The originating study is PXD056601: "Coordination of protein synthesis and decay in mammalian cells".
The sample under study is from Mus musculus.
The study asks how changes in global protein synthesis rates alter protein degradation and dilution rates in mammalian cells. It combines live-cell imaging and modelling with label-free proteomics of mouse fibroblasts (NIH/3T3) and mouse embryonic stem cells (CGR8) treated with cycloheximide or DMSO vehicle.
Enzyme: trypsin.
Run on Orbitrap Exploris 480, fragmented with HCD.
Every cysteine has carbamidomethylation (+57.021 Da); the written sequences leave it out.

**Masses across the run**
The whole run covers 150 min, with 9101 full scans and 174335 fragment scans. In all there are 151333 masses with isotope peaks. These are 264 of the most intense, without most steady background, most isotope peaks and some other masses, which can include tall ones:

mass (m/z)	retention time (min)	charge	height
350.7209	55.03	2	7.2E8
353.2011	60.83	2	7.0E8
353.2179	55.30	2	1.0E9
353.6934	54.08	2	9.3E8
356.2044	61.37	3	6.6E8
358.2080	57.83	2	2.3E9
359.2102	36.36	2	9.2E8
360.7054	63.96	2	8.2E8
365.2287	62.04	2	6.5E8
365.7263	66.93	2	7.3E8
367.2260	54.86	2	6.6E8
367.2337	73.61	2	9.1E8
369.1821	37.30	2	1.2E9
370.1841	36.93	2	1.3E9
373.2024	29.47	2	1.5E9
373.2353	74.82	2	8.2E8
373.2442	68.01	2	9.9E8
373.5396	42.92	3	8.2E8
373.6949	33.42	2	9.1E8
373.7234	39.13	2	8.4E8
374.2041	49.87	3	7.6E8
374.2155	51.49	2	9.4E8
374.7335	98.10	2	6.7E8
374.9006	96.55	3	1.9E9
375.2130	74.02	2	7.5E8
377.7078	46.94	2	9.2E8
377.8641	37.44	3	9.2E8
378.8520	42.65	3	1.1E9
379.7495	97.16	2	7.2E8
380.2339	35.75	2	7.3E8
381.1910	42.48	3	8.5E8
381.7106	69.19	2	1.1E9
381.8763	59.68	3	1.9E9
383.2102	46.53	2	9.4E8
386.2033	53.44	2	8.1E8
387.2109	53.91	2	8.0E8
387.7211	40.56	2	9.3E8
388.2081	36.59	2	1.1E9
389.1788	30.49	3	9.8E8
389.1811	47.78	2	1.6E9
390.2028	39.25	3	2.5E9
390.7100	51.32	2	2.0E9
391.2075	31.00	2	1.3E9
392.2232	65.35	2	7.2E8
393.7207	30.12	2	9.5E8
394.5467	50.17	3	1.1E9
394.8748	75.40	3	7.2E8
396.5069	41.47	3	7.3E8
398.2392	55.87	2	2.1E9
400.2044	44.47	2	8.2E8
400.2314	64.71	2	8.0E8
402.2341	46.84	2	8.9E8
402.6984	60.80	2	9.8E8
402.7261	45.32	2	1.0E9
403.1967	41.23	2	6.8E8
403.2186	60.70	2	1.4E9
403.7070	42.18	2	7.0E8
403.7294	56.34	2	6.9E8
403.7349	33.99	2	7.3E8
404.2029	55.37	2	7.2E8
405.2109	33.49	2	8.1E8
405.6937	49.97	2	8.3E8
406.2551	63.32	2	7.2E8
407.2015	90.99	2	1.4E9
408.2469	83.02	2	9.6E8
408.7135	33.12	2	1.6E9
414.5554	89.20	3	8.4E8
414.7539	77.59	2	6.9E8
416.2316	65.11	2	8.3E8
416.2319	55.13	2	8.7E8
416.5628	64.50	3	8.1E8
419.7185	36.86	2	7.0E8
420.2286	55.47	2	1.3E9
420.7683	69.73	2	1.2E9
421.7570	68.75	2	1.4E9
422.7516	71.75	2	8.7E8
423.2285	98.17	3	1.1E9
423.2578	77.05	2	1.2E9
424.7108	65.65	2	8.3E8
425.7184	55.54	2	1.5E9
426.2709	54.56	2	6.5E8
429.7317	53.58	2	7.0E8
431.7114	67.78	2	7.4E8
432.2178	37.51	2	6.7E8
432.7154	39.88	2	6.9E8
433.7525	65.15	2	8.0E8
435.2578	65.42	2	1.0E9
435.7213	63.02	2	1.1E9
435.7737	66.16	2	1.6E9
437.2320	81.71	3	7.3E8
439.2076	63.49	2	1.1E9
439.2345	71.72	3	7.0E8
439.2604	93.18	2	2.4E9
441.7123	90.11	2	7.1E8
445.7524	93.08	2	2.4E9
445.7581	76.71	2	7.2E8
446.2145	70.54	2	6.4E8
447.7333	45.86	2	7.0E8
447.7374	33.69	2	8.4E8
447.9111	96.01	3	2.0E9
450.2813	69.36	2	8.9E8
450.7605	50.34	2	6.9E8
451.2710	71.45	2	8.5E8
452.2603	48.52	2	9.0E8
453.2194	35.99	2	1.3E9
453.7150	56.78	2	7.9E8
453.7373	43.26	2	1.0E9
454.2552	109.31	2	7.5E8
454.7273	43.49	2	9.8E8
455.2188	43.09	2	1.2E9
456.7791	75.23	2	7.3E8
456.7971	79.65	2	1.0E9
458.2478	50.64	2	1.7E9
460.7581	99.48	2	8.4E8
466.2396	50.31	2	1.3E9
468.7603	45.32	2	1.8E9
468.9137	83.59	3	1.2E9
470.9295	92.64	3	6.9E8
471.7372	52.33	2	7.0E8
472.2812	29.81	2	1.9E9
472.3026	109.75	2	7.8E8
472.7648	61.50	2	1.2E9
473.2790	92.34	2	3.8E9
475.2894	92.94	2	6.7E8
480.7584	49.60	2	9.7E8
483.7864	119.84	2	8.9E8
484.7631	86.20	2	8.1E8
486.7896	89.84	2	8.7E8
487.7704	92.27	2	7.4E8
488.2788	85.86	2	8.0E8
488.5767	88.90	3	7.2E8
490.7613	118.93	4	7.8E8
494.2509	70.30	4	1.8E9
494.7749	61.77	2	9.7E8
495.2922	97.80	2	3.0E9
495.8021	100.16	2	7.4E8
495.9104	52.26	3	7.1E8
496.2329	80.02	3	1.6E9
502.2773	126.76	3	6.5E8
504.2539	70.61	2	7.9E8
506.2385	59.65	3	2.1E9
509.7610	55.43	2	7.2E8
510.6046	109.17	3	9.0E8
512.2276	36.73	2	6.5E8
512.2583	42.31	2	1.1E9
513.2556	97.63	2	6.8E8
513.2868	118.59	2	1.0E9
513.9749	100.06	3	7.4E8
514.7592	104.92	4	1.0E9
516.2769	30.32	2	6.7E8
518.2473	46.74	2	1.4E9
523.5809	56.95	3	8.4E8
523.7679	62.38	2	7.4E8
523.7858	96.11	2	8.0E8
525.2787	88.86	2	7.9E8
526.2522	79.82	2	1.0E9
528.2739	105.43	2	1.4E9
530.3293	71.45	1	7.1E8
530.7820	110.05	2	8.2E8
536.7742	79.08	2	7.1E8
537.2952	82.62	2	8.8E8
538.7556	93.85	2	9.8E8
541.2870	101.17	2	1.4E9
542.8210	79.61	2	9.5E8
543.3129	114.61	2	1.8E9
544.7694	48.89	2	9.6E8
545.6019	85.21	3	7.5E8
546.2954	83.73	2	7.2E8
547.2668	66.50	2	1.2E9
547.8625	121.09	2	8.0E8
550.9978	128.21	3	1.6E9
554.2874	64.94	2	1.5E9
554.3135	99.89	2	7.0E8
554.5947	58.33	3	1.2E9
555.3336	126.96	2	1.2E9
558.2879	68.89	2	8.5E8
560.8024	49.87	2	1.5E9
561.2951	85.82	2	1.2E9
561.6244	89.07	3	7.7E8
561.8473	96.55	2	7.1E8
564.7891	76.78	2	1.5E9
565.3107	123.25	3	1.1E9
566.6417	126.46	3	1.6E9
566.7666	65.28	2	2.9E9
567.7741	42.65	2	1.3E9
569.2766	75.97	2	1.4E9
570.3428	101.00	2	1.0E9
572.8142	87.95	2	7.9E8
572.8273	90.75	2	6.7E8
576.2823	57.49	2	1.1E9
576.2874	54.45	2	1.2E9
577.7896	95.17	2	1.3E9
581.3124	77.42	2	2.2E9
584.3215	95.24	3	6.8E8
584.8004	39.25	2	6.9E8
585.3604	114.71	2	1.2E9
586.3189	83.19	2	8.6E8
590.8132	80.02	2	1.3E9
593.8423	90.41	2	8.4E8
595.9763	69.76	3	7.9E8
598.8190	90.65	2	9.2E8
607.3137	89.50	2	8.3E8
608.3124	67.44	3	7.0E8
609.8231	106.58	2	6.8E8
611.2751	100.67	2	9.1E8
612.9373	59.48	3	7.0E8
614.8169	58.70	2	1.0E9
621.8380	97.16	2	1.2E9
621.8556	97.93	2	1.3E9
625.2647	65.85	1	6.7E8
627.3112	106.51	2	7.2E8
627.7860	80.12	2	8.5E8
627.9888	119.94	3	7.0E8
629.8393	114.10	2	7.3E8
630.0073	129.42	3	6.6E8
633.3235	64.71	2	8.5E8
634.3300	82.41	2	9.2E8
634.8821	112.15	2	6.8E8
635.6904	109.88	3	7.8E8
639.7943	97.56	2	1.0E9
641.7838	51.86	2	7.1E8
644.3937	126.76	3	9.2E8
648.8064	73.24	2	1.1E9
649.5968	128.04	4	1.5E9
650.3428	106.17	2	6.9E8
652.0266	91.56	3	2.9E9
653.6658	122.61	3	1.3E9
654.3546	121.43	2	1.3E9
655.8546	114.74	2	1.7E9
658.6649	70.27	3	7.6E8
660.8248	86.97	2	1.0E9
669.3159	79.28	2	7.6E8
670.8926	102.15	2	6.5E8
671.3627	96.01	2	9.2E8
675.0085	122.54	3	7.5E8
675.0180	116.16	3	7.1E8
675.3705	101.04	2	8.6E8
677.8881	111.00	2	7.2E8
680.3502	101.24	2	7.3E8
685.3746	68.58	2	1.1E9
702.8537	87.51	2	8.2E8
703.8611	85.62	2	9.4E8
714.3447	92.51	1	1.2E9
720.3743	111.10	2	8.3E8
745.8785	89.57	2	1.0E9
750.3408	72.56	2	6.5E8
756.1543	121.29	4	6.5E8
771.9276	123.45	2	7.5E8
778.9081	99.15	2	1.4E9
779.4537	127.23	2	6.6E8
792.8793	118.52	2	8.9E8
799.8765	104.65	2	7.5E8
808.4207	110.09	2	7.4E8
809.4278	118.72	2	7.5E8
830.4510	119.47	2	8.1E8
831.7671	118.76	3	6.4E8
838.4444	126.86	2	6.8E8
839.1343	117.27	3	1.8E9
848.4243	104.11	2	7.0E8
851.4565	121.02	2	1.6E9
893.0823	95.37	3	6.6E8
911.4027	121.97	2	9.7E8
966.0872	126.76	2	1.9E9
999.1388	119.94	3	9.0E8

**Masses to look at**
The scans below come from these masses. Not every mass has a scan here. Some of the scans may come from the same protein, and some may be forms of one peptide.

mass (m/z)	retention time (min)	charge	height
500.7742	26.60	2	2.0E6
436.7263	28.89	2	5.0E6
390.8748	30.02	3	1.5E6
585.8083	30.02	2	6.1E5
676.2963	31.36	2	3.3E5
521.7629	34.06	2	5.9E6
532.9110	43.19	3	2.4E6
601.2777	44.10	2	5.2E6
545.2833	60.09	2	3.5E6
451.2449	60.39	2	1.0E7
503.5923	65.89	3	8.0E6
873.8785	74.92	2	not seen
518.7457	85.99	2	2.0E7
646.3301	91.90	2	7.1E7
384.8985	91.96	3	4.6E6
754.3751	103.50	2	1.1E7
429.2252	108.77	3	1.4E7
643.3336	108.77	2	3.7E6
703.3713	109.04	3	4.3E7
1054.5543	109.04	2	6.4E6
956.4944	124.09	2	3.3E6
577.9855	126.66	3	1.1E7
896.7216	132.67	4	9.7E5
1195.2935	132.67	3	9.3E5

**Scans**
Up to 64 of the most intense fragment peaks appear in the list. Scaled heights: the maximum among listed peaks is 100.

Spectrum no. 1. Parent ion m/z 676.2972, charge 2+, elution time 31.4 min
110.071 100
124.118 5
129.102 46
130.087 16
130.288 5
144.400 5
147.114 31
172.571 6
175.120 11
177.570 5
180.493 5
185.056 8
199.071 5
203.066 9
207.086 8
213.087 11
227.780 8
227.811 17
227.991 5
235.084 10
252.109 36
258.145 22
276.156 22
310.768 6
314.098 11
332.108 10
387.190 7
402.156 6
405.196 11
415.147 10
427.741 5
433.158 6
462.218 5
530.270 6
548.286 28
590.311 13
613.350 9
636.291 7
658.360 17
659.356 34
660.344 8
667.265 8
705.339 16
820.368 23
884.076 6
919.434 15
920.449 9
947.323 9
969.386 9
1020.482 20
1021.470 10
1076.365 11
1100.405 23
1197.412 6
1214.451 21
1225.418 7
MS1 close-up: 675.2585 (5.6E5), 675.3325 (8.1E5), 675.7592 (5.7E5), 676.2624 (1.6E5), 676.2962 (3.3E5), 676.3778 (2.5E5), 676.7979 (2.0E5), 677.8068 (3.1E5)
Ions assigned: 129.102 (y(1)-H2O); 130.087 (y(1)-NH3); 147.114 (y(1)); 185.056 (b(2)-H2O); 203.066 (b(2)); 258.145 (y(2)-H2O); 276.156 (y(2)); 314.098 (b(3)-H2O); 332.108 (b(3)); 387.190 (y(3)-H2O); 405.196 (y(3)); 415.147 (b(4)-H2O); 433.158 (b(4)); 462.218 (y(4)); 590.311 (y(5)); 705.339 (y(6)); 820.368 (y(7)); 919.434 (y(8)); 1020.482 (y(9))
Sequence: DSETVDDKGEEK, probability 99%
Source protein: Protein RRP5 homolog (Pdcd11, Q6NS46)

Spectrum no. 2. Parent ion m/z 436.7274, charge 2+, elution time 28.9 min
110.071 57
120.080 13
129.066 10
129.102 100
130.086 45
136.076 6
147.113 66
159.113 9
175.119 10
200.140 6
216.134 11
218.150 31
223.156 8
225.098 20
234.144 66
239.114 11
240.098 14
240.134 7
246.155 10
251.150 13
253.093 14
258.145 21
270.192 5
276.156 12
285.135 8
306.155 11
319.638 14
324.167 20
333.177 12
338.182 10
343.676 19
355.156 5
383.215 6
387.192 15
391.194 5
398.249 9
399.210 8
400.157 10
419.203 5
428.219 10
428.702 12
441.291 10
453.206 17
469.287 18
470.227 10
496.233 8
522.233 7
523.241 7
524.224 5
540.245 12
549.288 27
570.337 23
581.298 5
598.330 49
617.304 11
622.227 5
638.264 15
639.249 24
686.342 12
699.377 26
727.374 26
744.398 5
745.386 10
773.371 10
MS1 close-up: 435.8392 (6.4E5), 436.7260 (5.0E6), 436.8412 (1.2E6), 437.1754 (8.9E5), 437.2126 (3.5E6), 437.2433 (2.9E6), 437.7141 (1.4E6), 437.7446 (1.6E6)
Ions assigned: 110.071 (H immonium); 129.102 (y(1)-H2O); 130.086 (y(1)-NH3); 147.113 (y(1)); 159.113 (a(2)); 216.134 (y(2)-H2O); 234.144 (y(2)); 306.155 (b(3)-H2O); 324.167 (b(3)); 338.182 (internal-SHL); 343.676 (y(6)++); 387.192 (y(7)++); 428.219 (precursor-NH3++); 453.206 (internal-HLSD); 549.288 (y(5)); 686.342 (y(6)); 773.371 (y(7))
Sequence: VSHLSDSK, probability 99%
Source protein: Protein RRP5 homolog (Pdcd11, Q6NS46)

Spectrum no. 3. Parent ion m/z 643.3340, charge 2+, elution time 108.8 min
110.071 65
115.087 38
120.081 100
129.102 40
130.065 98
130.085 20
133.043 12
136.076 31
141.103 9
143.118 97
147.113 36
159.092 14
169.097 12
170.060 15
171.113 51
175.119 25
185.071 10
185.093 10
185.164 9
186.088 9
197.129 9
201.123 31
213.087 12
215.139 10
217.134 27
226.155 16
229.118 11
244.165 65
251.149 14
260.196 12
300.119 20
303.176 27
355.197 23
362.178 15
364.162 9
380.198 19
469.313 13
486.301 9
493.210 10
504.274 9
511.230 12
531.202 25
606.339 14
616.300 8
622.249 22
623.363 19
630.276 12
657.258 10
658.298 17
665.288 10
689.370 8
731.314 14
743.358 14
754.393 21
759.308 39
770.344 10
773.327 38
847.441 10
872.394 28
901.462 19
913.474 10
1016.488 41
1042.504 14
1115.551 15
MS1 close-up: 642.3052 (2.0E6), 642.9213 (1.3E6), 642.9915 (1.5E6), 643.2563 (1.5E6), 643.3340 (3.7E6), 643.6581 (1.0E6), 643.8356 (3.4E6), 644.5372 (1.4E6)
Ions assigned: 110.071 (H immonium); 120.081 (F immonium); 129.102 (y(1)-H2O); 130.085 (y(1)-NH3); 143.118 (a(2)); 147.113 (y(1)); 171.113 (b(2)); 226.155 (y(2)-H2O); 244.165 (y(2)); 251.149 (internal-HL); 303.176 (y(5)-H2O++); 355.197 (y(3)-H2O); 486.301 (y(4)); 493.210 (internal-VDFM); 511.230 (internal-MHLE); 531.202 (internal-DFMH); 623.363 (y(5)); 754.393 (y(6)); 901.462 (y(7)); 913.474 (b(8)); 1016.488 (y(8)); 1042.504 (b(9)); 1115.551 (y(9))
Sequence: GLVDFMHLEPK, probability 99%
Source protein: Protein RRP5 homolog (Pdcd11, Q6NS46)

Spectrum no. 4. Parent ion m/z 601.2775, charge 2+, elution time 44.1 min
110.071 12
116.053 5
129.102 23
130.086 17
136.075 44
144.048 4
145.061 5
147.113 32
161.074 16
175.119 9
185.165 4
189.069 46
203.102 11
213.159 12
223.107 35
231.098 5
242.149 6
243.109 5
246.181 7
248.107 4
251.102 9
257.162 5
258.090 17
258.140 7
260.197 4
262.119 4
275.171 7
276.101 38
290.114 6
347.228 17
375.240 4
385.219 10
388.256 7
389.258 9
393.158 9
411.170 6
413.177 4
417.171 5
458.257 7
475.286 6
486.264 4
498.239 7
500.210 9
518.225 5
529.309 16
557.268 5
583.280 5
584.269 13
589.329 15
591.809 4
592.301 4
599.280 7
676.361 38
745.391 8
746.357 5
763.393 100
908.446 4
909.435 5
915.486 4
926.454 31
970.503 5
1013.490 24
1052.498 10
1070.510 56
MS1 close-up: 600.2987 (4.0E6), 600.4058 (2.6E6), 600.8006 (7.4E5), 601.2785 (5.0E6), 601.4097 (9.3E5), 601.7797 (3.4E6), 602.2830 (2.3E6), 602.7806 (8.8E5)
Ions assigned: 129.102 (y(1)-H2O); 130.086 (y(1)-NH3); 136.075 (Y immonium); 145.061 (internal-GS); 147.113 (y(1)); 161.074 (a(2)); 189.069 (b(2)); 223.107 (internal-SY-CO); 243.109 (internal-NQ); 246.181 (y(2)); 248.107 (a(3)); 251.102 (internal-SY); 258.090 (b(3)-H2O); 276.101 (b(3)); 347.228 (y(3)); 417.171 (internal-SSNQ); 458.257 (y(4)-NH3); 475.286 (y(4)); 498.239 (y(9)-H2O++); 589.329 (y(5)); 676.361 (y(6)); 763.393 (y(7)); 908.446 (y(8)-H2O); 909.435 (y(8)-NH3); 926.454 (y(8)); 1013.490 (y(9)); 1052.498 (y(10)-H2O); 1070.510 (y(10))
Sequence: MGSYSSNQTVK, probability 99%
Source protein: Protein RRP5 homolog (Pdcd11, Q6NS46)

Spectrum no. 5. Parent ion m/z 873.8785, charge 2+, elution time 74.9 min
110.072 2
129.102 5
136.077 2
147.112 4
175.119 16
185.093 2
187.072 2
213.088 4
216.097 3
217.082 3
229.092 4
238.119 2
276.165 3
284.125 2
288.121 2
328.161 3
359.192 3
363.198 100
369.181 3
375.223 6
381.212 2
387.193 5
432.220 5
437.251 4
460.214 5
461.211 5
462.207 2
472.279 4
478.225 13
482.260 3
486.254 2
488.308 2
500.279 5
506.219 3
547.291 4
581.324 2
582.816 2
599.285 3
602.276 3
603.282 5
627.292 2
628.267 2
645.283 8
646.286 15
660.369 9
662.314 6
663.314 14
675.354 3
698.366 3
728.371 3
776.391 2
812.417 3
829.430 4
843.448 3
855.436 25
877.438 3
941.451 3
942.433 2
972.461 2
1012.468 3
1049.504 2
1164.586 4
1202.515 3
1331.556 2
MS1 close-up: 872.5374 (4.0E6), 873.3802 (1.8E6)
Ions assigned: 136.077 (Y immonium); 175.119 (y(1)); 216.097 (b(3)); 478.225 (y(8)-NH3++); 972.461 (y(8)); 1202.515 (y(10)); 1331.556 (y(11))
Sequence: SGAAEEDDSGVEVYYR, probability 90%
Source protein: Protein RRP5 homolog (Pdcd11, Q6NS46)

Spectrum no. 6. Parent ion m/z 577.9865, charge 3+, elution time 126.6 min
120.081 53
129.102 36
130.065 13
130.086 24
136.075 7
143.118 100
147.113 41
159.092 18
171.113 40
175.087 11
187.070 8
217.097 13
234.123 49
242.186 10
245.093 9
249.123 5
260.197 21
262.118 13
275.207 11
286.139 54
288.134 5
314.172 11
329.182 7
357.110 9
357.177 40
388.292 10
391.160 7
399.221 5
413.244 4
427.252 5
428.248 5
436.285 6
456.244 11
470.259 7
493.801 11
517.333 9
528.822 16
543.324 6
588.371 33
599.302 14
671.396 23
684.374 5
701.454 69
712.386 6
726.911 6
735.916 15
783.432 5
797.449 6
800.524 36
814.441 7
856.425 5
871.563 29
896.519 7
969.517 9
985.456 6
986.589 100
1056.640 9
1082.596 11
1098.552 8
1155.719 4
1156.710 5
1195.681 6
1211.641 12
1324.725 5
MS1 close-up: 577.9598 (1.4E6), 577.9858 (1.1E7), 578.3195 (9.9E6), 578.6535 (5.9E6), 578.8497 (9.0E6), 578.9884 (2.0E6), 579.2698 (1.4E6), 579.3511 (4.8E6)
Ions assigned: 120.081 (F immonium); 129.102 (y(1)-H2O); 130.086 (y(1)-NH3); 147.113 (y(1)); 159.092 (W immonium); 234.123 (a(2)); 242.186 (y(2)-H2O); 245.093 (b(2)-NH3); 260.197 (y(2)); 262.118 (b(2)); 286.139 (internal-VAD); 391.160 (b(3)); 528.822 (y(9)++); 671.396 (y(11)++); 726.911 (y(12)-H2O++); 735.916 (y(12)++); 1056.640 (y(9)); 1155.719 (y(10))
Sequence: NFEWVADRVELLLK, probability 90%
Source protein: Bifunctional phosphoribosylaminoimidazole carboxylase/phosphoribosylaminoimidazole succinocarboxamide synthetase (Paics, Q9DCL9)

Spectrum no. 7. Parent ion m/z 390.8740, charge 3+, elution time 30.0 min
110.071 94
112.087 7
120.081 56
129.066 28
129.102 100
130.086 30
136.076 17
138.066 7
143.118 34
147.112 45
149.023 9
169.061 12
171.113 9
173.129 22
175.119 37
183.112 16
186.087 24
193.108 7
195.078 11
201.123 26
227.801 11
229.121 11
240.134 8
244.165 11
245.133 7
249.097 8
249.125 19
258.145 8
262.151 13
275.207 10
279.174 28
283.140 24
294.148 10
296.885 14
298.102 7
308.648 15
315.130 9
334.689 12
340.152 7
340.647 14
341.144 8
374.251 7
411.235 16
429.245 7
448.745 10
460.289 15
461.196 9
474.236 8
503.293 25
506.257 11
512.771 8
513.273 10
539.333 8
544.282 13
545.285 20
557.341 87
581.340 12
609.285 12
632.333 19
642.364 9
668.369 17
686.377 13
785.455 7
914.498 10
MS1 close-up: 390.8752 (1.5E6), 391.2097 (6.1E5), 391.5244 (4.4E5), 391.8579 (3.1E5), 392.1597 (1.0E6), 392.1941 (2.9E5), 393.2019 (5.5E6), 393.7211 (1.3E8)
Ions assigned: 129.066 (b(2)); 129.102 (y(1)-H2O); 130.086 (y(1)-NH3); 147.112 (y(1)); 275.207 (y(2)); 279.174 (y(5)++); 283.140 (internal-PGQ); 315.130 (internal-GQE); 334.689 (y(6)-H2O++); 411.235 (internal-PGQK); 448.745 (y(8)-H2O++); 460.289 (y(4)); 512.771 (y(9)-H2O++); 513.273 (y(9)-NH3++); 557.341 (y(5)); 668.369 (y(6)-H2O); 686.377 (y(6)); 785.455 (y(7)); 914.498 (y(8))
Sequence: AGQEVEPGQKK, probability 99%
Source protein: Protein RRP5 homolog (Pdcd11, Q6NS46)

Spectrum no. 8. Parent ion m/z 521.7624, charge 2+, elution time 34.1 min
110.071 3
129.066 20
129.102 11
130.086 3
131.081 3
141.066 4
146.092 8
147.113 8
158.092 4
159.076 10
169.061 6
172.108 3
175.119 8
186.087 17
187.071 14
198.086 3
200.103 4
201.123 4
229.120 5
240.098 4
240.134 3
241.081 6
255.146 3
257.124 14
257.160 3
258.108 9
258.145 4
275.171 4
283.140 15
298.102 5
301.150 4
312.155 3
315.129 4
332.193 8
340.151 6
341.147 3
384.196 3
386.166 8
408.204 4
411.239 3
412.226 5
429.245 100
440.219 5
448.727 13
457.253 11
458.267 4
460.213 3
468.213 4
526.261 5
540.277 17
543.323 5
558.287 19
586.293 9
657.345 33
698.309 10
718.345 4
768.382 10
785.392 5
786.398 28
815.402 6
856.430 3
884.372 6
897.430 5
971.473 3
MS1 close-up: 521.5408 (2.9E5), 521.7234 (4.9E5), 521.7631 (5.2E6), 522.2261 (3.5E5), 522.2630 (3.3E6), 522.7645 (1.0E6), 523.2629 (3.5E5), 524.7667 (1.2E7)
Against scan 7, this peptide measures about 128.09 Da lighter. Recurring here: that scan's b(2) and y(1). Shifted by that mass: that scan's y(4) to 332.193 (y(3) here), y(5) to 429.245 (y(4) here), y(6) to 558.287 (y(5) here), y(8) to 786.398 (y(7) here).
Ions assigned: 129.066 (b(2)); 129.102 (y(1)-H2O); 130.086 (y(1)-NH3); 147.113 (y(1)); 158.092 (internal-GQ-CO); 186.087 (internal-GQ); 201.123 (internal-EV-CO); 229.120 (internal-EV); 240.098 (b(3)-NH3); 257.124 (b(3)); 257.160 (y(2)-H2O); 258.108 (internal-QE); 258.145 (y(2)-NH3); 275.171 (y(2)); 283.140 (internal-PGQ); 315.129 (internal-GQE); 332.193 (y(3)); 386.166 (b(4)); 429.245 (y(4)); 448.727 (y(8)-H2O++); 468.213 (b(5)-NH3); 540.277 (y(5)-H2O); 558.287 (y(5)); 768.382 (y(7)-H2O); 786.398 (y(7)); 897.430 (y(8)-NH3); 971.473 (y(9))
Sequence: AGQEVEPGQK, probability 99%
Source protein: Protein RRP5 homolog (Pdcd11, Q6NS46)

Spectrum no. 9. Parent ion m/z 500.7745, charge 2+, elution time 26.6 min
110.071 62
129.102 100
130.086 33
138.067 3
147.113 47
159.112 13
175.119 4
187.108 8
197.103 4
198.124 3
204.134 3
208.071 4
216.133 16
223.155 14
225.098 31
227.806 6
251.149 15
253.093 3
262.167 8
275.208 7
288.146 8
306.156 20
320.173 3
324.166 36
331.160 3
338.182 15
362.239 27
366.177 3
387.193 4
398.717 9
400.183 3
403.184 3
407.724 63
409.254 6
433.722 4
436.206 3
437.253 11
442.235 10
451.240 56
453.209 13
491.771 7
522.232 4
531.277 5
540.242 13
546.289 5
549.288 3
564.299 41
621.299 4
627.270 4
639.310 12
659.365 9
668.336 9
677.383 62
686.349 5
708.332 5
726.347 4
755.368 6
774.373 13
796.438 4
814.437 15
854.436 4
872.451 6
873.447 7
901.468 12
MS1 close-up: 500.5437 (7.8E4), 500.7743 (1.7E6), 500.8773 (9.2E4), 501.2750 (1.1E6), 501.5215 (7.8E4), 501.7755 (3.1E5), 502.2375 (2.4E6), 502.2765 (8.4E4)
Compared with scan 2, this peptide measures about 128.09 Da heavier. Shared peaks include scan 2's b(3) and y(1). Shifted by that mass, divided by the ion's charge: scan 2's y(2) to 362.239 (y(3) here), y(5) to 677.383 (y(6) here), y(6) to 814.437 (y(7) here), y(6)++ to 407.724 (y(7)++ here), y(7) to 901.468 (y(8) here).
Ions assigned: 110.071 (H immonium); 129.102 (y(1)-H2O); 130.086 (y(1)-NH3); 147.113 (y(1)); 159.112 (a(2)); 187.108 (b(2)); 197.103 (internal-SH-CO); 198.124 (internal-SK-H2O); 216.133 (internal-SK); 223.155 (internal-HL-CO); 225.098 (internal-SH); 251.149 (internal-HL); 275.208 (y(2)); 306.156 (b(3)-H2O); 320.173 (internal-SHL-H2O); 324.166 (b(3)); 331.160 (internal-DSK); 338.182 (internal-SHL); 362.239 (y(3)); 398.717 (y(7)-H2O++); 403.184 (internal-LSDS); 407.724 (y(7)++); 409.254 (a(4)); 437.253 (b(4)); 442.235 (y(8)-H2O++); 451.240 (y(8)++); 453.209 (internal-HLSD); 491.771 (precursor-H2O++); 546.289 (y(5)-H2O); 564.299 (y(5)); 621.299 (b(6)-H2O); 639.310 (b(6)); 659.365 (y(6)-H2O); 677.383 (y(6)); 708.332 (b(7)-H2O); 726.347 (b(7)); 796.438 (y(7)-H2O); 814.437 (y(7)); 854.436 (b(8)); 901.468 (y(8))
Sequence: VSHLSDSKK, probability 99%
Source protein: Protein RRP5 homolog (Pdcd11, Q6NS46)

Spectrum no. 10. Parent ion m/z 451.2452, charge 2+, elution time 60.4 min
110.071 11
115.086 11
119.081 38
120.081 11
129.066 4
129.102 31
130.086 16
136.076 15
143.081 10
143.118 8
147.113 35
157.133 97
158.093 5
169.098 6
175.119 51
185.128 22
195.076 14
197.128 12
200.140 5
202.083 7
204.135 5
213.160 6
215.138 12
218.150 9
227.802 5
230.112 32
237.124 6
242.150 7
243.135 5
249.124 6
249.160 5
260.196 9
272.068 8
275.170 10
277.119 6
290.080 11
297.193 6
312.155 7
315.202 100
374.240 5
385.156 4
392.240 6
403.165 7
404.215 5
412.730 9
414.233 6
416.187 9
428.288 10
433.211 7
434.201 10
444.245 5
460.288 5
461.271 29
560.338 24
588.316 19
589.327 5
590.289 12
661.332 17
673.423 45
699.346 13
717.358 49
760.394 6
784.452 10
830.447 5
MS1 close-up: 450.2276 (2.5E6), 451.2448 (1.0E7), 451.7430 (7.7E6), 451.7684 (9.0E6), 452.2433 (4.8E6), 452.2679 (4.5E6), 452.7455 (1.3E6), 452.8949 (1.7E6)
Ions assigned: 129.102 (y(1)-H2O); 130.086 (y(1)-NH3); 147.113 (y(1)); 157.133 (a(2)); 185.128 (b(2)); 200.140 (y(2)-H2O); 218.150 (y(2)); 297.193 (y(3)-H2O); 315.202 (y(3)); 385.156 (internal-LEC-H2O); 403.165 (internal-LEC); 428.288 (y(4)); 588.316 (y(5)); 699.346 (y(6)-H2O); 717.358 (y(6)); 830.447 (y(7))
Sequence: ALECLPAK, probability 99%
Source protein: Protein RRP5 homolog (Pdcd11, Q6NS46)

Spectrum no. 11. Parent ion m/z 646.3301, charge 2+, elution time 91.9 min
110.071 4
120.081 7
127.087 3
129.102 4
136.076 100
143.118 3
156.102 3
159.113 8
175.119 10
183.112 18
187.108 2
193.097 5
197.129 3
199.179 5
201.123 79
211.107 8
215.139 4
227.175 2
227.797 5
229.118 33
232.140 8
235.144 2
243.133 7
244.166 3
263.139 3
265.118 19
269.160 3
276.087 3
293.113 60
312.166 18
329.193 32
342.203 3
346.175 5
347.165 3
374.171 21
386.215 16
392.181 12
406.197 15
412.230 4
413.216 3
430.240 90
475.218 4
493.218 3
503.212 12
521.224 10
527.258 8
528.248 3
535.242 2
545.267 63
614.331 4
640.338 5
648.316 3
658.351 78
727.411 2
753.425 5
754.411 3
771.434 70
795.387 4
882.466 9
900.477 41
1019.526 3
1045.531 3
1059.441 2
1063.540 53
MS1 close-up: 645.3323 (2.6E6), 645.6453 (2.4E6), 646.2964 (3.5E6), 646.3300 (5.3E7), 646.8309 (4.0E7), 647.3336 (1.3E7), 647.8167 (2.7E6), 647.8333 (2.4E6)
Ions assigned: 136.076 (Y immonium); 175.119 (y(1)); 199.179 (internal-LL-CO); 201.123 (a(2)); 211.107 (b(2)-H2O); 215.139 (internal-EL-CO); 227.175 (internal-LL); 229.118 (b(2)); 232.140 (y(2)); 235.144 (internal-VY-CO); 243.133 (internal-EL); 263.139 (internal-VY); 265.118 (internal-YE-CO); 293.113 (internal-YE); 312.166 (y(3)-NH3); 329.193 (y(3)); 342.203 (internal-LLD); 374.171 (b(3)-H2O); 392.181 (b(3)); 406.197 (internal-YEL); 412.230 (y(4)-H2O); 413.216 (y(4)-NH3); 430.240 (y(4)); 503.212 (b(4)-H2O); 521.224 (b(4)); 527.258 (y(5)-H2O); 545.267 (y(5)); 640.338 (y(6)-H2O); 658.351 (y(6)); 753.425 (y(7)-H2O); 754.411 (y(7)-NH3); 771.434 (y(7)); 882.466 (y(8)-H2O); 900.477 (y(8)); 1045.531 (y(9)-H2O); 1063.540 (y(9))
Sequence: EVYELLDTPGR, probability 99%
Source protein: Bifunctional phosphoribosylaminoimidazole carboxylase/phosphoribosylaminoimidazole succinocarboxamide synthetase (Paics, Q9DCL9)

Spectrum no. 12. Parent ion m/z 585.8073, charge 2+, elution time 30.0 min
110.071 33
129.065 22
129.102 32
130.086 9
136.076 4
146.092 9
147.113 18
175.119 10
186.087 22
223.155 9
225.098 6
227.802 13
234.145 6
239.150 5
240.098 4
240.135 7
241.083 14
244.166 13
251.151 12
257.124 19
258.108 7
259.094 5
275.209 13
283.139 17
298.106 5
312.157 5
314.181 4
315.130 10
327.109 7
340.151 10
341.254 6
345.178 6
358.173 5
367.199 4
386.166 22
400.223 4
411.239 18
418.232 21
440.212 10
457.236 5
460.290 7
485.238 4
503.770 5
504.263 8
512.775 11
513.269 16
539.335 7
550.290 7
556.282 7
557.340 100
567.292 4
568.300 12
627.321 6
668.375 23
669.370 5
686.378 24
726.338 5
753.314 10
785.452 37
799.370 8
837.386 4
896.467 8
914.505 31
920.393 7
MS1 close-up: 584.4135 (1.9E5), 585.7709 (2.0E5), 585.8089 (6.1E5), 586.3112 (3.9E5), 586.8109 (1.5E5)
Same neutral mass as scan 7, in a different charge state and at about the same time. Shared peaks include scan 7's b(2), y(1), y(2), y(4), y(5), y(6), y(7) and y(8).
Ions assigned: 129.065 (b(2)); 129.102 (y(1)-H2O); 130.086 (y(1)-NH3); 147.113 (y(1)); 186.087 (internal-GQ); 240.098 (b(3)-NH3); 257.124 (b(3)); 258.108 (internal-QE); 275.209 (y(2)); 283.139 (internal-PGQ); 314.181 (internal-GQK); 315.130 (internal-GQE); 358.173 (a(4)); 386.166 (b(4)); 460.290 (y(4)); 485.238 (b(5)); 512.775 (y(9)-H2O++); 513.269 (y(9)-NH3++); 550.290 (y(10)++); 557.340 (y(5)); 668.375 (y(6)-H2O); 686.378 (y(6)); 785.452 (y(7)); 896.467 (y(8)-H2O); 914.505 (y(8))
Sequence: AGQEVEPGQKK, probability 99%
Source protein: Protein RRP5 homolog (Pdcd11, Q6NS46)

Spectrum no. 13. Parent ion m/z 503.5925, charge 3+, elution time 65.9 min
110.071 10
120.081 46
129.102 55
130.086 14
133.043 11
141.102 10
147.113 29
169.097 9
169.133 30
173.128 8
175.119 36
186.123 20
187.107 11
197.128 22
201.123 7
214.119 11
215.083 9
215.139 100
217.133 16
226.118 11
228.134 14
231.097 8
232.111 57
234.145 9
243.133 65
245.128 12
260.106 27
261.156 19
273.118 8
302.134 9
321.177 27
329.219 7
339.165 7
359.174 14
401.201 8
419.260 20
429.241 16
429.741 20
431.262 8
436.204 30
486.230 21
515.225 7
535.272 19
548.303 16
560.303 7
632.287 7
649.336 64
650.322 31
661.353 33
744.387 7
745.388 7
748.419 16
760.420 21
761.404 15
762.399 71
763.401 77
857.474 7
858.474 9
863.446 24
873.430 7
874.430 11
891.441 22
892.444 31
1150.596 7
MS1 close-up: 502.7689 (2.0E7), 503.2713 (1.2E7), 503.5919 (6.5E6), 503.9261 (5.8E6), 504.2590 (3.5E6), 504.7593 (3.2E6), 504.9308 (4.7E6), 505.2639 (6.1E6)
Ions assigned: 129.102 (y(1)-H2O); 130.086 (y(1)-NH3); 133.043 (a(1)); 147.113 (y(1)); 232.111 (a(2)); 260.106 (b(2)); 359.174 (b(3)); 419.260 (y(4)); 515.225 (b(5)-H2O); 548.303 (y(5)); 748.419 (y(7)); 863.446 (y(8)); 1150.596 (y(11))
Sequence: CVVSSLDVTESGKK, probability 99%
Source protein: Protein RRP5 homolog (Pdcd11, Q6NS46)
Probably mixed in: FPVTEAVNK (2+, m/z 502.77): 245.128 (b(2)); 261.156 (y(2)); 431.262 (y(4)); 560.303 (y(5)); 661.353 (y(6)); 744.387 (b(7)); 760.420 (y(7)); 857.474 (y(8))

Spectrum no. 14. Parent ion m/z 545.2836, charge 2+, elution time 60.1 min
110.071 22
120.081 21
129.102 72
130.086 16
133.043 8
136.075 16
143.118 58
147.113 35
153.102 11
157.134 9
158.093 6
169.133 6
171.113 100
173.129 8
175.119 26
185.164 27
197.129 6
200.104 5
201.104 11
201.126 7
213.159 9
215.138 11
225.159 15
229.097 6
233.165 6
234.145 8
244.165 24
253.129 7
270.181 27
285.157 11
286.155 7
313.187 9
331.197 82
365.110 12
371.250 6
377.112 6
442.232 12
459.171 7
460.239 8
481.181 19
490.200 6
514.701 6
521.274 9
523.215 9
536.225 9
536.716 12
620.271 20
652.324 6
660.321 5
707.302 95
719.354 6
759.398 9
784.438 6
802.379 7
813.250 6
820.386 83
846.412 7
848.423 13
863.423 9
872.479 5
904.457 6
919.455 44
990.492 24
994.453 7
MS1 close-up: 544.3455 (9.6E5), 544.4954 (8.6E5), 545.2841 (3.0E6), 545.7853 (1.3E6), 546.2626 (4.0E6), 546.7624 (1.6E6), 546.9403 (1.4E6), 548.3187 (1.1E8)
Ions assigned: 129.102 (y(1)-H2O); 130.086 (y(1)-NH3); 133.043 (C(cam) immonium); 143.118 (a(2)); 147.113 (y(1)); 153.102 (b(2)-H2O); 171.113 (b(2)); 185.164 (internal-VL-CO); 213.159 (internal-VL); 234.145 (y(2)); 270.181 (b(3)); 313.187 (y(3)-H2O); 331.197 (y(3)); 377.112 (internal-SCE); 442.232 (y(4)-H2O); 460.239 (y(4)); 490.200 (internal-LSCE); 620.271 (y(5)); 707.302 (y(6)); 802.379 (y(7)-H2O); 820.386 (y(7)); 919.455 (y(8)); 990.492 (y(9))
Sequence: VAVLSCEPSK, probability 99%
Source protein: Protein RRP5 homolog (Pdcd11, Q6NS46)

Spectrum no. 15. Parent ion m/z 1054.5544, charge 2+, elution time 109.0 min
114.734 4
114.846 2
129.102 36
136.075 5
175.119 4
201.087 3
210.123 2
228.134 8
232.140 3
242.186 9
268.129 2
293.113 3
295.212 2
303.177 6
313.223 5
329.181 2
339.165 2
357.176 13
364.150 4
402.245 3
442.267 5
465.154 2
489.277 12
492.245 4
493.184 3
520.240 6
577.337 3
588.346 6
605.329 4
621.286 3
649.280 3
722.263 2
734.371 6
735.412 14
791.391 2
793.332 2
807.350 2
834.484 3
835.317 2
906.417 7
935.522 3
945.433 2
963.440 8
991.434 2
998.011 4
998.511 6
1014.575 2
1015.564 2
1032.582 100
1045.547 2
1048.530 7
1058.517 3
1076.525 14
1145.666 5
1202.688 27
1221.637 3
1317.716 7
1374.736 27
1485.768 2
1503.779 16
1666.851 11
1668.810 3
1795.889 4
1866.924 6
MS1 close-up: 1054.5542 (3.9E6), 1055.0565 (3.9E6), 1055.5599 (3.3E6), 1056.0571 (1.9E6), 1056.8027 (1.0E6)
Ions assigned: 136.075 (Y immonium); 175.119 (y(1)); 201.087 (internal-AE); 228.134 (internal-VAG); 232.140 (y(2)); 242.186 (b(2)); 293.113 (internal-EY); 295.212 (b(3)-H2O); 303.177 (y(3)); 313.223 (b(3)); 329.181 (internal-KAE); 364.150 (internal-AEY); 402.245 (y(4)); 442.267 (b(4)); 489.277 (y(5)); 492.245 (internal-KAEY); 577.337 (a(5)); 588.346 (y(6)); 605.329 (b(5)); 734.371 (b(6)); 735.412 (y(7)); 791.391 (b(7)); 834.484 (y(8)); 906.417 (b(8)); 935.522 (y(9)); 945.433 (b(9)-H2O); 963.440 (b(9)); 998.011 (y(19)++); 998.511 (y(19)++ isotope); 1014.575 (y(10)-H2O); 1015.564 (y(10)-NH3); 1032.582 (y(10)); 1045.547 (precursor-H2O++); 1048.530 (a(10)); 1058.517 (b(10)-H2O); 1076.525 (b(10)); 1145.666 (y(11)); 1202.688 (y(12)); 1317.716 (y(13)); 1374.736 (y(14)); 1485.768 (y(15)-H2O); 1503.779 (y(15)); 1666.851 (y(16)); 1795.889 (y(17)); 1866.924 (y(18))
Sequence: IKAEYEGDGIPTVFVSVAGR, probability 99%
Source protein: Bifunctional phosphoribosylaminoimidazole carboxylase/phosphoribosylaminoimidazole succinocarboxamide synthetase (Paics, Q9DCL9)

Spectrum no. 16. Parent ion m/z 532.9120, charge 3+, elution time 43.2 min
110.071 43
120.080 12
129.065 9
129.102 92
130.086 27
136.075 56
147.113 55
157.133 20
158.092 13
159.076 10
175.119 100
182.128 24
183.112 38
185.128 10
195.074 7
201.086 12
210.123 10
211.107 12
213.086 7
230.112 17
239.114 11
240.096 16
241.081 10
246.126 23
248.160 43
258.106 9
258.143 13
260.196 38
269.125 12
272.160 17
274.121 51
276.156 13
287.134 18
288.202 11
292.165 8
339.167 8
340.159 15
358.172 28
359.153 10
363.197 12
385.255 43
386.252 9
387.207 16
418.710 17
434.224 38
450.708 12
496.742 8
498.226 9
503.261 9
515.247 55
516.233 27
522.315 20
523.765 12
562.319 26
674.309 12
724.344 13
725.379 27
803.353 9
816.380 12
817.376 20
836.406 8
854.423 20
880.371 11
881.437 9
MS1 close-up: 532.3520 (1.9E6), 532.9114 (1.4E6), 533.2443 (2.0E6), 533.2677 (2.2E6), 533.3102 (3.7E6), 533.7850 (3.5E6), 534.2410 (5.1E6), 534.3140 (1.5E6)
Ions assigned: 110.071 (H immonium); 158.092 (y(1)-NH3); 175.119 (y(1)); 230.112 (a(2)); 240.096 (b(2)-H2O); 241.081 (b(2)-NH3); 258.106 (b(2)); 288.202 (y(2)); 385.255 (y(3)); 496.742 (y(8)-NH3++); 522.315 (y(4)); 881.437 (y(7))
Sequence: QENSEQNNMHPIR, probability 99%
Source protein: PH-interacting protein (Phip, Q8VDD9)

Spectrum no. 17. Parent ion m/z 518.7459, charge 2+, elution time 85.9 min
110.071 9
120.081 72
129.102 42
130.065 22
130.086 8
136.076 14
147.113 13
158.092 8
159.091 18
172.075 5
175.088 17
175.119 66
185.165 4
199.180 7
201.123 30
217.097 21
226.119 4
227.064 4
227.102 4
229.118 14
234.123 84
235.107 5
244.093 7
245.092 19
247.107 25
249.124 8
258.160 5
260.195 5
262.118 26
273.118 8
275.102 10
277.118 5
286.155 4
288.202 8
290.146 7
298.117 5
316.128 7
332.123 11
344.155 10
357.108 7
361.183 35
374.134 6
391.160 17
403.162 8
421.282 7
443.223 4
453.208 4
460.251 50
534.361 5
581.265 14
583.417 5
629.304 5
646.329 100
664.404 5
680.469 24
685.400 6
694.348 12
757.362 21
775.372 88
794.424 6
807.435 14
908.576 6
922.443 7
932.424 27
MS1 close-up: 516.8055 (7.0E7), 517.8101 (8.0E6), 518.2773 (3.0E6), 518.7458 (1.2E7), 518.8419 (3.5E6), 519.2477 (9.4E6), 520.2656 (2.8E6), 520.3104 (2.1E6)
Against scan 6, the neutral mass is about 695.46 Da lighter. The peaks in common include that scan's b(2) and b(3). Moved by the same mass: scan 6's y(9) to 361.183 (y(3) here), y(10) to 460.251 (y(4) here).
Ions assigned: 120.081 (F immonium); 158.092 (y(1)-NH3); 159.091 (W immonium); 175.119 (y(1)); 234.123 (a(2)); 245.092 (b(2)-NH3); 249.124 (internal-FE-CO); 258.160 (internal-WV-CO); 262.118 (b(2)); 273.118 (y(2)-NH3); 277.118 (internal-FE); 286.155 (internal-WV); 290.146 (y(2)); 298.117 (internal-EW-H2O); 316.128 (internal-EW); 344.155 (y(3)-NH3); 361.183 (y(3)); 374.134 (b(3)-NH3); 391.160 (b(3)); 443.223 (y(4)-NH3); 453.208 (y(7)-NH3++); 460.251 (y(4)); 629.304 (y(5)-NH3); 646.329 (y(5)); 757.362 (y(6)-H2O); 775.372 (y(6)); 922.443 (y(7))
Sequence: NFEWVADR, probability 99%
Source protein: Bifunctional phosphoribosylaminoimidazole carboxylase/phosphoribosylaminoimidazole succinocarboxamide synthetase (Paics, Q9DCL9)
Probably mixed in: KDLPPLLLK (2+, m/z 518.84): 147.113 (y(1)); 260.195 (y(2)); 583.417 (y(5)); 664.404 (b(6)); 680.469 (y(6)); 908.576 (y(8))

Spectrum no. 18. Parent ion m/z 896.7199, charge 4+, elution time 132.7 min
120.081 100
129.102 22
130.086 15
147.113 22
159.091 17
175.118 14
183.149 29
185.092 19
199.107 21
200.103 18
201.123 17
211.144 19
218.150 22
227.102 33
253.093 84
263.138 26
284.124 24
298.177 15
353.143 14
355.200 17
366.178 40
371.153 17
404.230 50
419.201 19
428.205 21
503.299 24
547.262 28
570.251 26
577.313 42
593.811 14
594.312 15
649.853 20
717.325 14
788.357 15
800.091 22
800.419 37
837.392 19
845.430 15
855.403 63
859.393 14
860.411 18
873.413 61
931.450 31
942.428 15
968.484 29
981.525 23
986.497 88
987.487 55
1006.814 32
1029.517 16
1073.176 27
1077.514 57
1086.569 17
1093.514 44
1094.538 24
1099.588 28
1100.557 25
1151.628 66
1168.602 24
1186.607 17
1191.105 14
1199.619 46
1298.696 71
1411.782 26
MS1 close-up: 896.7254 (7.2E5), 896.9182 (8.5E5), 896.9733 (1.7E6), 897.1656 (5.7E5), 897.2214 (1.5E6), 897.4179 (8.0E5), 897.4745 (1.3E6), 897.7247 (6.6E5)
Ions assigned: 120.081 (F immonium); 129.102 (y(1)-H2O); 130.086 (y(1)-NH3); 147.113 (y(1)); 159.091 (W immonium); 183.149 (a(2)); 185.092 (internal-PS); 199.107 (internal-PE-CO); 200.103 (internal-AQ); 201.123 (y(2)-NH3); 211.144 (b(2)); 218.150 (y(2)); 227.102 (internal-PE); 284.124 (internal-PEG); 298.177 (b(3)); 355.200 (b(4)); 404.230 (y(3)); 503.299 (y(4)); 570.251 (internal-PEGSAQ); 649.853 (y(11)++); 855.403 (b(9)-H2O); 873.413 (b(9)); 968.484 (b(10)-H2O); 981.525 (y(8)); 986.497 (b(10)); 1086.569 (y(20)++); 1099.588 (b(11)); 1151.628 (y(10)); 1168.602 (b(12)-H2O); 1186.607 (b(12)); 1191.105 (y(22)-NH3++); 1199.619 (y(22)++); 1298.696 (y(11)); 1411.782 (y(12))
Sequence: LPSGIGCSTILSPEGSAQFAAQIFGLNNHLVWAK, probability 90%
Source protein: Bifunctional phosphoribosylaminoimidazole carboxylase/phosphoribosylaminoimidazole succinocarboxamide synthetase (Paics, Q9DCL9)

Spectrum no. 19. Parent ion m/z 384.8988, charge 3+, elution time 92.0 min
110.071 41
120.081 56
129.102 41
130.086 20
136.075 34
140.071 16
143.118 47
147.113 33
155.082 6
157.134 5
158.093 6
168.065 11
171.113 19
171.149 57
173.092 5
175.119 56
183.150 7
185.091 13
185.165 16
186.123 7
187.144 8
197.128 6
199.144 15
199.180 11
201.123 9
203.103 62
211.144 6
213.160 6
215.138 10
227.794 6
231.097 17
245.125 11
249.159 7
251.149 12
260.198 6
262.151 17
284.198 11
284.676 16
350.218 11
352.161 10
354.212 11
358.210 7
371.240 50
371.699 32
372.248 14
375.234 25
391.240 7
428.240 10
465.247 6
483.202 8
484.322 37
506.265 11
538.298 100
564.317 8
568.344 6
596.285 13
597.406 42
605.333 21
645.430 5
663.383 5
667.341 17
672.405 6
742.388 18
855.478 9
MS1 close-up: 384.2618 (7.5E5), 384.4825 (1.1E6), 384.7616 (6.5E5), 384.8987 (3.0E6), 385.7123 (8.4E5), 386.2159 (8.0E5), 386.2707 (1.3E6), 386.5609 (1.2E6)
Ions assigned: 110.071 (H immonium); 129.102 (y(1)-H2O); 130.086 (y(1)-NH3); 147.113 (y(1)); 171.149 (a(2)); 199.144 (b(2)); 245.125 (y(4)-NH3++); 260.198 (y(2)); 350.218 (internal-VLH); 352.161 (internal-HVD); 371.699 (y(6)++); 391.240 (y(3)); 428.240 (y(7)++); 465.247 (internal-LHVD); 483.202 (internal-HVDM); 506.265 (y(4)); 605.333 (y(5)); 742.388 (y(6)); 855.478 (y(7))
Sequence: VVVLHVDMLK, probability 99%
Source protein: Protein RRP5 homolog (Pdcd11, Q6NS46)

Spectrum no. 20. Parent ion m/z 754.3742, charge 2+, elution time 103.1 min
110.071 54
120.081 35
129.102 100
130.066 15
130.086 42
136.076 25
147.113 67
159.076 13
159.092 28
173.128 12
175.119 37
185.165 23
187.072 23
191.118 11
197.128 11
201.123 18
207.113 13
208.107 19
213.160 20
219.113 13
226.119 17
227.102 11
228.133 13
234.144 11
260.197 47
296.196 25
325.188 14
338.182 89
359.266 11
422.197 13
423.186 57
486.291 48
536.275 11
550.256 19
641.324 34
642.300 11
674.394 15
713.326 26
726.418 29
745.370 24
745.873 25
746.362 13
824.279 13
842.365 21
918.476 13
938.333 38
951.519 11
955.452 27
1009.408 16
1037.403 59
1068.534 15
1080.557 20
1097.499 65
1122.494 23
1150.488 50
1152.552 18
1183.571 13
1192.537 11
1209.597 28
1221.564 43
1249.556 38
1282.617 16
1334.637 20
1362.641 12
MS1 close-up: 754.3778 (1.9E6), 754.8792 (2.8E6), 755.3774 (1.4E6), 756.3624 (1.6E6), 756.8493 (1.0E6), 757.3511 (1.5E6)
Ions assigned: 136.076 (Y immonium); 175.119 (y(1)); 208.107 (b(2)-H2O); 226.119 (b(2)); 325.188 (b(3)); 338.182 (y(2)); 422.197 (b(4)-H2O); 423.186 (b(4)-NH3); 536.275 (b(5)-NH3); 550.256 (y(4)); 713.326 (y(5)); 745.370 (precursor-H2O++); 745.873 (precursor-H2O++ isotope); 842.365 (y(6)); 955.452 (y(7)); 1068.534 (y(8)); 1152.552 (b(10)-H2O); 1183.571 (y(9)); 1282.617 (y(10)); 1362.641 (y(11)-NH3)
Sequence: QPVDLLEYPDYR, probability 99%
Source protein: PH-interacting protein (Phip, Q8VDD9)

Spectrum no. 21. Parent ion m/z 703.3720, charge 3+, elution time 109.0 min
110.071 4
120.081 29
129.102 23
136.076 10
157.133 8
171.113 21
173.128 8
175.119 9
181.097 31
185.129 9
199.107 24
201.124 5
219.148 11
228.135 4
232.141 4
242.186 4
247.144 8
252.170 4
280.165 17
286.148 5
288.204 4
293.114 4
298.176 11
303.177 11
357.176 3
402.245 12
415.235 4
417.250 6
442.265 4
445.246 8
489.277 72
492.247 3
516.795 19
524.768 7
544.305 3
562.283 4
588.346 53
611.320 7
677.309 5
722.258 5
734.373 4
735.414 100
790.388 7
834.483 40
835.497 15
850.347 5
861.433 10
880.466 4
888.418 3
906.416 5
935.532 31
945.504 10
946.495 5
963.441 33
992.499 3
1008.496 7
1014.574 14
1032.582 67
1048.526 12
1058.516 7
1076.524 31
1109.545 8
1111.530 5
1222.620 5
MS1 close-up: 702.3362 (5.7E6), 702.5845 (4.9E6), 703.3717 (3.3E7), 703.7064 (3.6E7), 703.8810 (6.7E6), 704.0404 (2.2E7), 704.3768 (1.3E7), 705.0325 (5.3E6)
The same neutral mass as scan 15, in a different charge state and at about the same time. The peaks in common include that scan's y(3), y(4), y(5), y(6), y(7), y(8), y(9) and y(10).
Ions assigned: 120.081 (F immonium); 136.076 (Y immonium); 171.113 (internal-GI); 173.128 (internal-TV-CO); 175.119 (y(1)); 181.097 (internal-PT-H2O); 199.107 (internal-PT); 201.124 (internal-TV); 219.148 (internal-VF-CO); 228.135 (internal-VAG); 232.141 (y(2)); 242.186 (b(2)); 247.144 (internal-VF); 280.165 (internal-PTV-H2O); 286.148 (y(3)-NH3); 293.114 (internal-EY); 298.176 (internal-PTV); 303.177 (y(3)); 402.245 (y(4)); 442.265 (b(4)); 445.246 (internal-PTVF); 489.277 (y(5)); 492.247 (internal-KAEY); 516.795 (y(10)++); 588.346 (y(6)); 734.373 (b(6)); 735.414 (y(7)); 834.483 (y(8)); 906.416 (b(8)); 935.532 (y(9)); 963.441 (b(9)); 1014.574 (y(10)-H2O); 1032.582 (y(10)); 1048.526 (a(10)); 1058.516 (b(10)-H2O); 1076.524 (b(10))
Sequence: IKAEYEGDGIPTVFVSVAGR, probability 99%
Source protein: Bifunctional phosphoribosylaminoimidazole carboxylase/phosphoribosylaminoimidazole succinocarboxamide synthetase (Paics, Q9DCL9)

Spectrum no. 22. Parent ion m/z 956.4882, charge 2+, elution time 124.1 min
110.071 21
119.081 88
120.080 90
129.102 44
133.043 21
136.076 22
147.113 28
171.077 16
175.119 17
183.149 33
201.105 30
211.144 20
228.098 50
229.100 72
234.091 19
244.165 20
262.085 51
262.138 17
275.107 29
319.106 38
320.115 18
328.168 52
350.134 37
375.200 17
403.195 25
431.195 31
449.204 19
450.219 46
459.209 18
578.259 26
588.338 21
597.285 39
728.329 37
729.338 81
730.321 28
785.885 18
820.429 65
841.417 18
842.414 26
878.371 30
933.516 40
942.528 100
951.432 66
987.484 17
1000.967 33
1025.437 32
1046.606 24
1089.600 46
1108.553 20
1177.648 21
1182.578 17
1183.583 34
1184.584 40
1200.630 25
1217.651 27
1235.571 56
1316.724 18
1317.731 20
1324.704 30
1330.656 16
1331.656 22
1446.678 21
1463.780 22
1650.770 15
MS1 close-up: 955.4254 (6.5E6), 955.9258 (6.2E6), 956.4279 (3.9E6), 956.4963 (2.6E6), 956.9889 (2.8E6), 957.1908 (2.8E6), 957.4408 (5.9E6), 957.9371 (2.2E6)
Ions assigned: 120.080 (F immonium); 129.102 (y(1)-H2O); 136.076 (Y immonium); 147.113 (y(1)); 244.165 (y(2)); 275.107 (b(2)-H2O); 350.134 (b(3)); 431.195 (b(4)-H2O); 449.204 (b(4)); 578.259 (b(5)-H2O); 588.338 (y(6)); 942.528 (y(10)); 1089.600 (y(11)); 1200.630 (y(12)-NH3); 1217.651 (y(12)); 1316.724 (y(13)); 1317.731 (y(13) isotope); 1463.780 (y(14))
Sequence: EYGVFVQFPSGLSGLSPK, probability 90%
Source protein: Protein RRP5 homolog (Pdcd11, Q6NS46)
Probably mixed in: TCGFDFGGNIIMFSTDK (2+, m/z 955.43): 262.085 (b(2)); 262.138 (y(2)); 319.106 (b(3)); 450.219 (y(4)); 597.285 (y(5)); 728.329 (y(6)); 841.417 (y(7)); 1182.578 (y(11))

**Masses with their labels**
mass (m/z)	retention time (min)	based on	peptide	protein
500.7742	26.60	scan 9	VSHLSDSKK	Pdcd11
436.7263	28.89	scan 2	VSHLSDSK	Pdcd11
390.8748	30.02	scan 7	AGQEVEPGQKK	Pdcd11
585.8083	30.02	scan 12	AGQEVEPGQKK	Pdcd11
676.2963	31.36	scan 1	DSETVDDKGEEK	Pdcd11
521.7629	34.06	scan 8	AGQEVEPGQK	Pdcd11
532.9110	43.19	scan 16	QENSEQNNMHPIR	Phip
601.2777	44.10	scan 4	MGSYSSNQTVK	Pdcd11
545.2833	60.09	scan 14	VAVLSCEPSK	Pdcd11
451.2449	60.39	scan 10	ALECLPAK	Pdcd11
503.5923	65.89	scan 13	CVVSSLDVTESGKK	Pdcd11
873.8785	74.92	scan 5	SGAAEEDDSGVEVYYR	Pdcd11
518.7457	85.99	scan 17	NFEWVADR	Paics
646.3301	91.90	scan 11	EVYELLDTPGR	Paics
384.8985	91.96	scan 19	VVVLHVDMLK	Pdcd11
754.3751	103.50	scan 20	QPVDLLEYPDYR	Phip
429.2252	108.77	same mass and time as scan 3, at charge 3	GLVDFMHLEPK	Pdcd11
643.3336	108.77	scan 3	GLVDFMHLEPK	Pdcd11
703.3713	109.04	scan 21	IKAEYEGDGIPTVFVSVAGR	Paics
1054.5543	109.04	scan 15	IKAEYEGDGIPTVFVSVAGR	Paics
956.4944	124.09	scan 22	EYGVFVQFPSGLSGLSPK	Pdcd11
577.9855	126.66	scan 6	NFEWVADRVELLLK	Paics
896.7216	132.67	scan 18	LPSGIGCSTILSPEGSAQFAAQIFGLNNHLVWAK	Paics
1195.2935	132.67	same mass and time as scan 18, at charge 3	LPSGIGCSTILSPEGSAQFAAQIFGLNNHLVWAK	Paics

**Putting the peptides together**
- Scans 1, 2, 3, 4, 5, 7, 8, 9, 10, 12, 13, 14, 19 and 22: 13 peptides of Protein RRP5 homolog (Pdcd11, Q6NS46). These scans cover residues 151-164, 306-316, 318-328, 396-404, 594-603, 741-758, 882-892, 894-903, 1009-1020, 1482-1497 and 1742-1749 of its 1862 residues.
- Scans 6, 11, 15, 17, 18 and 21: 5 peptides of Bifunctional phosphoribosylaminoimidazole carboxylase/phosphoribosylaminoimidazole succinocarboxamide synthetase (Paics, Q9DCL9). These scans cover residues 20-30, 248-261, 312-331 and 368-401 of its 425 residues.
- Scans 16 and 20: 2 peptides of PH-interacting protein (Phip, Q8VDD9). These scans cover residues 1343-1354 and 1671-1683 of its 1821 residues.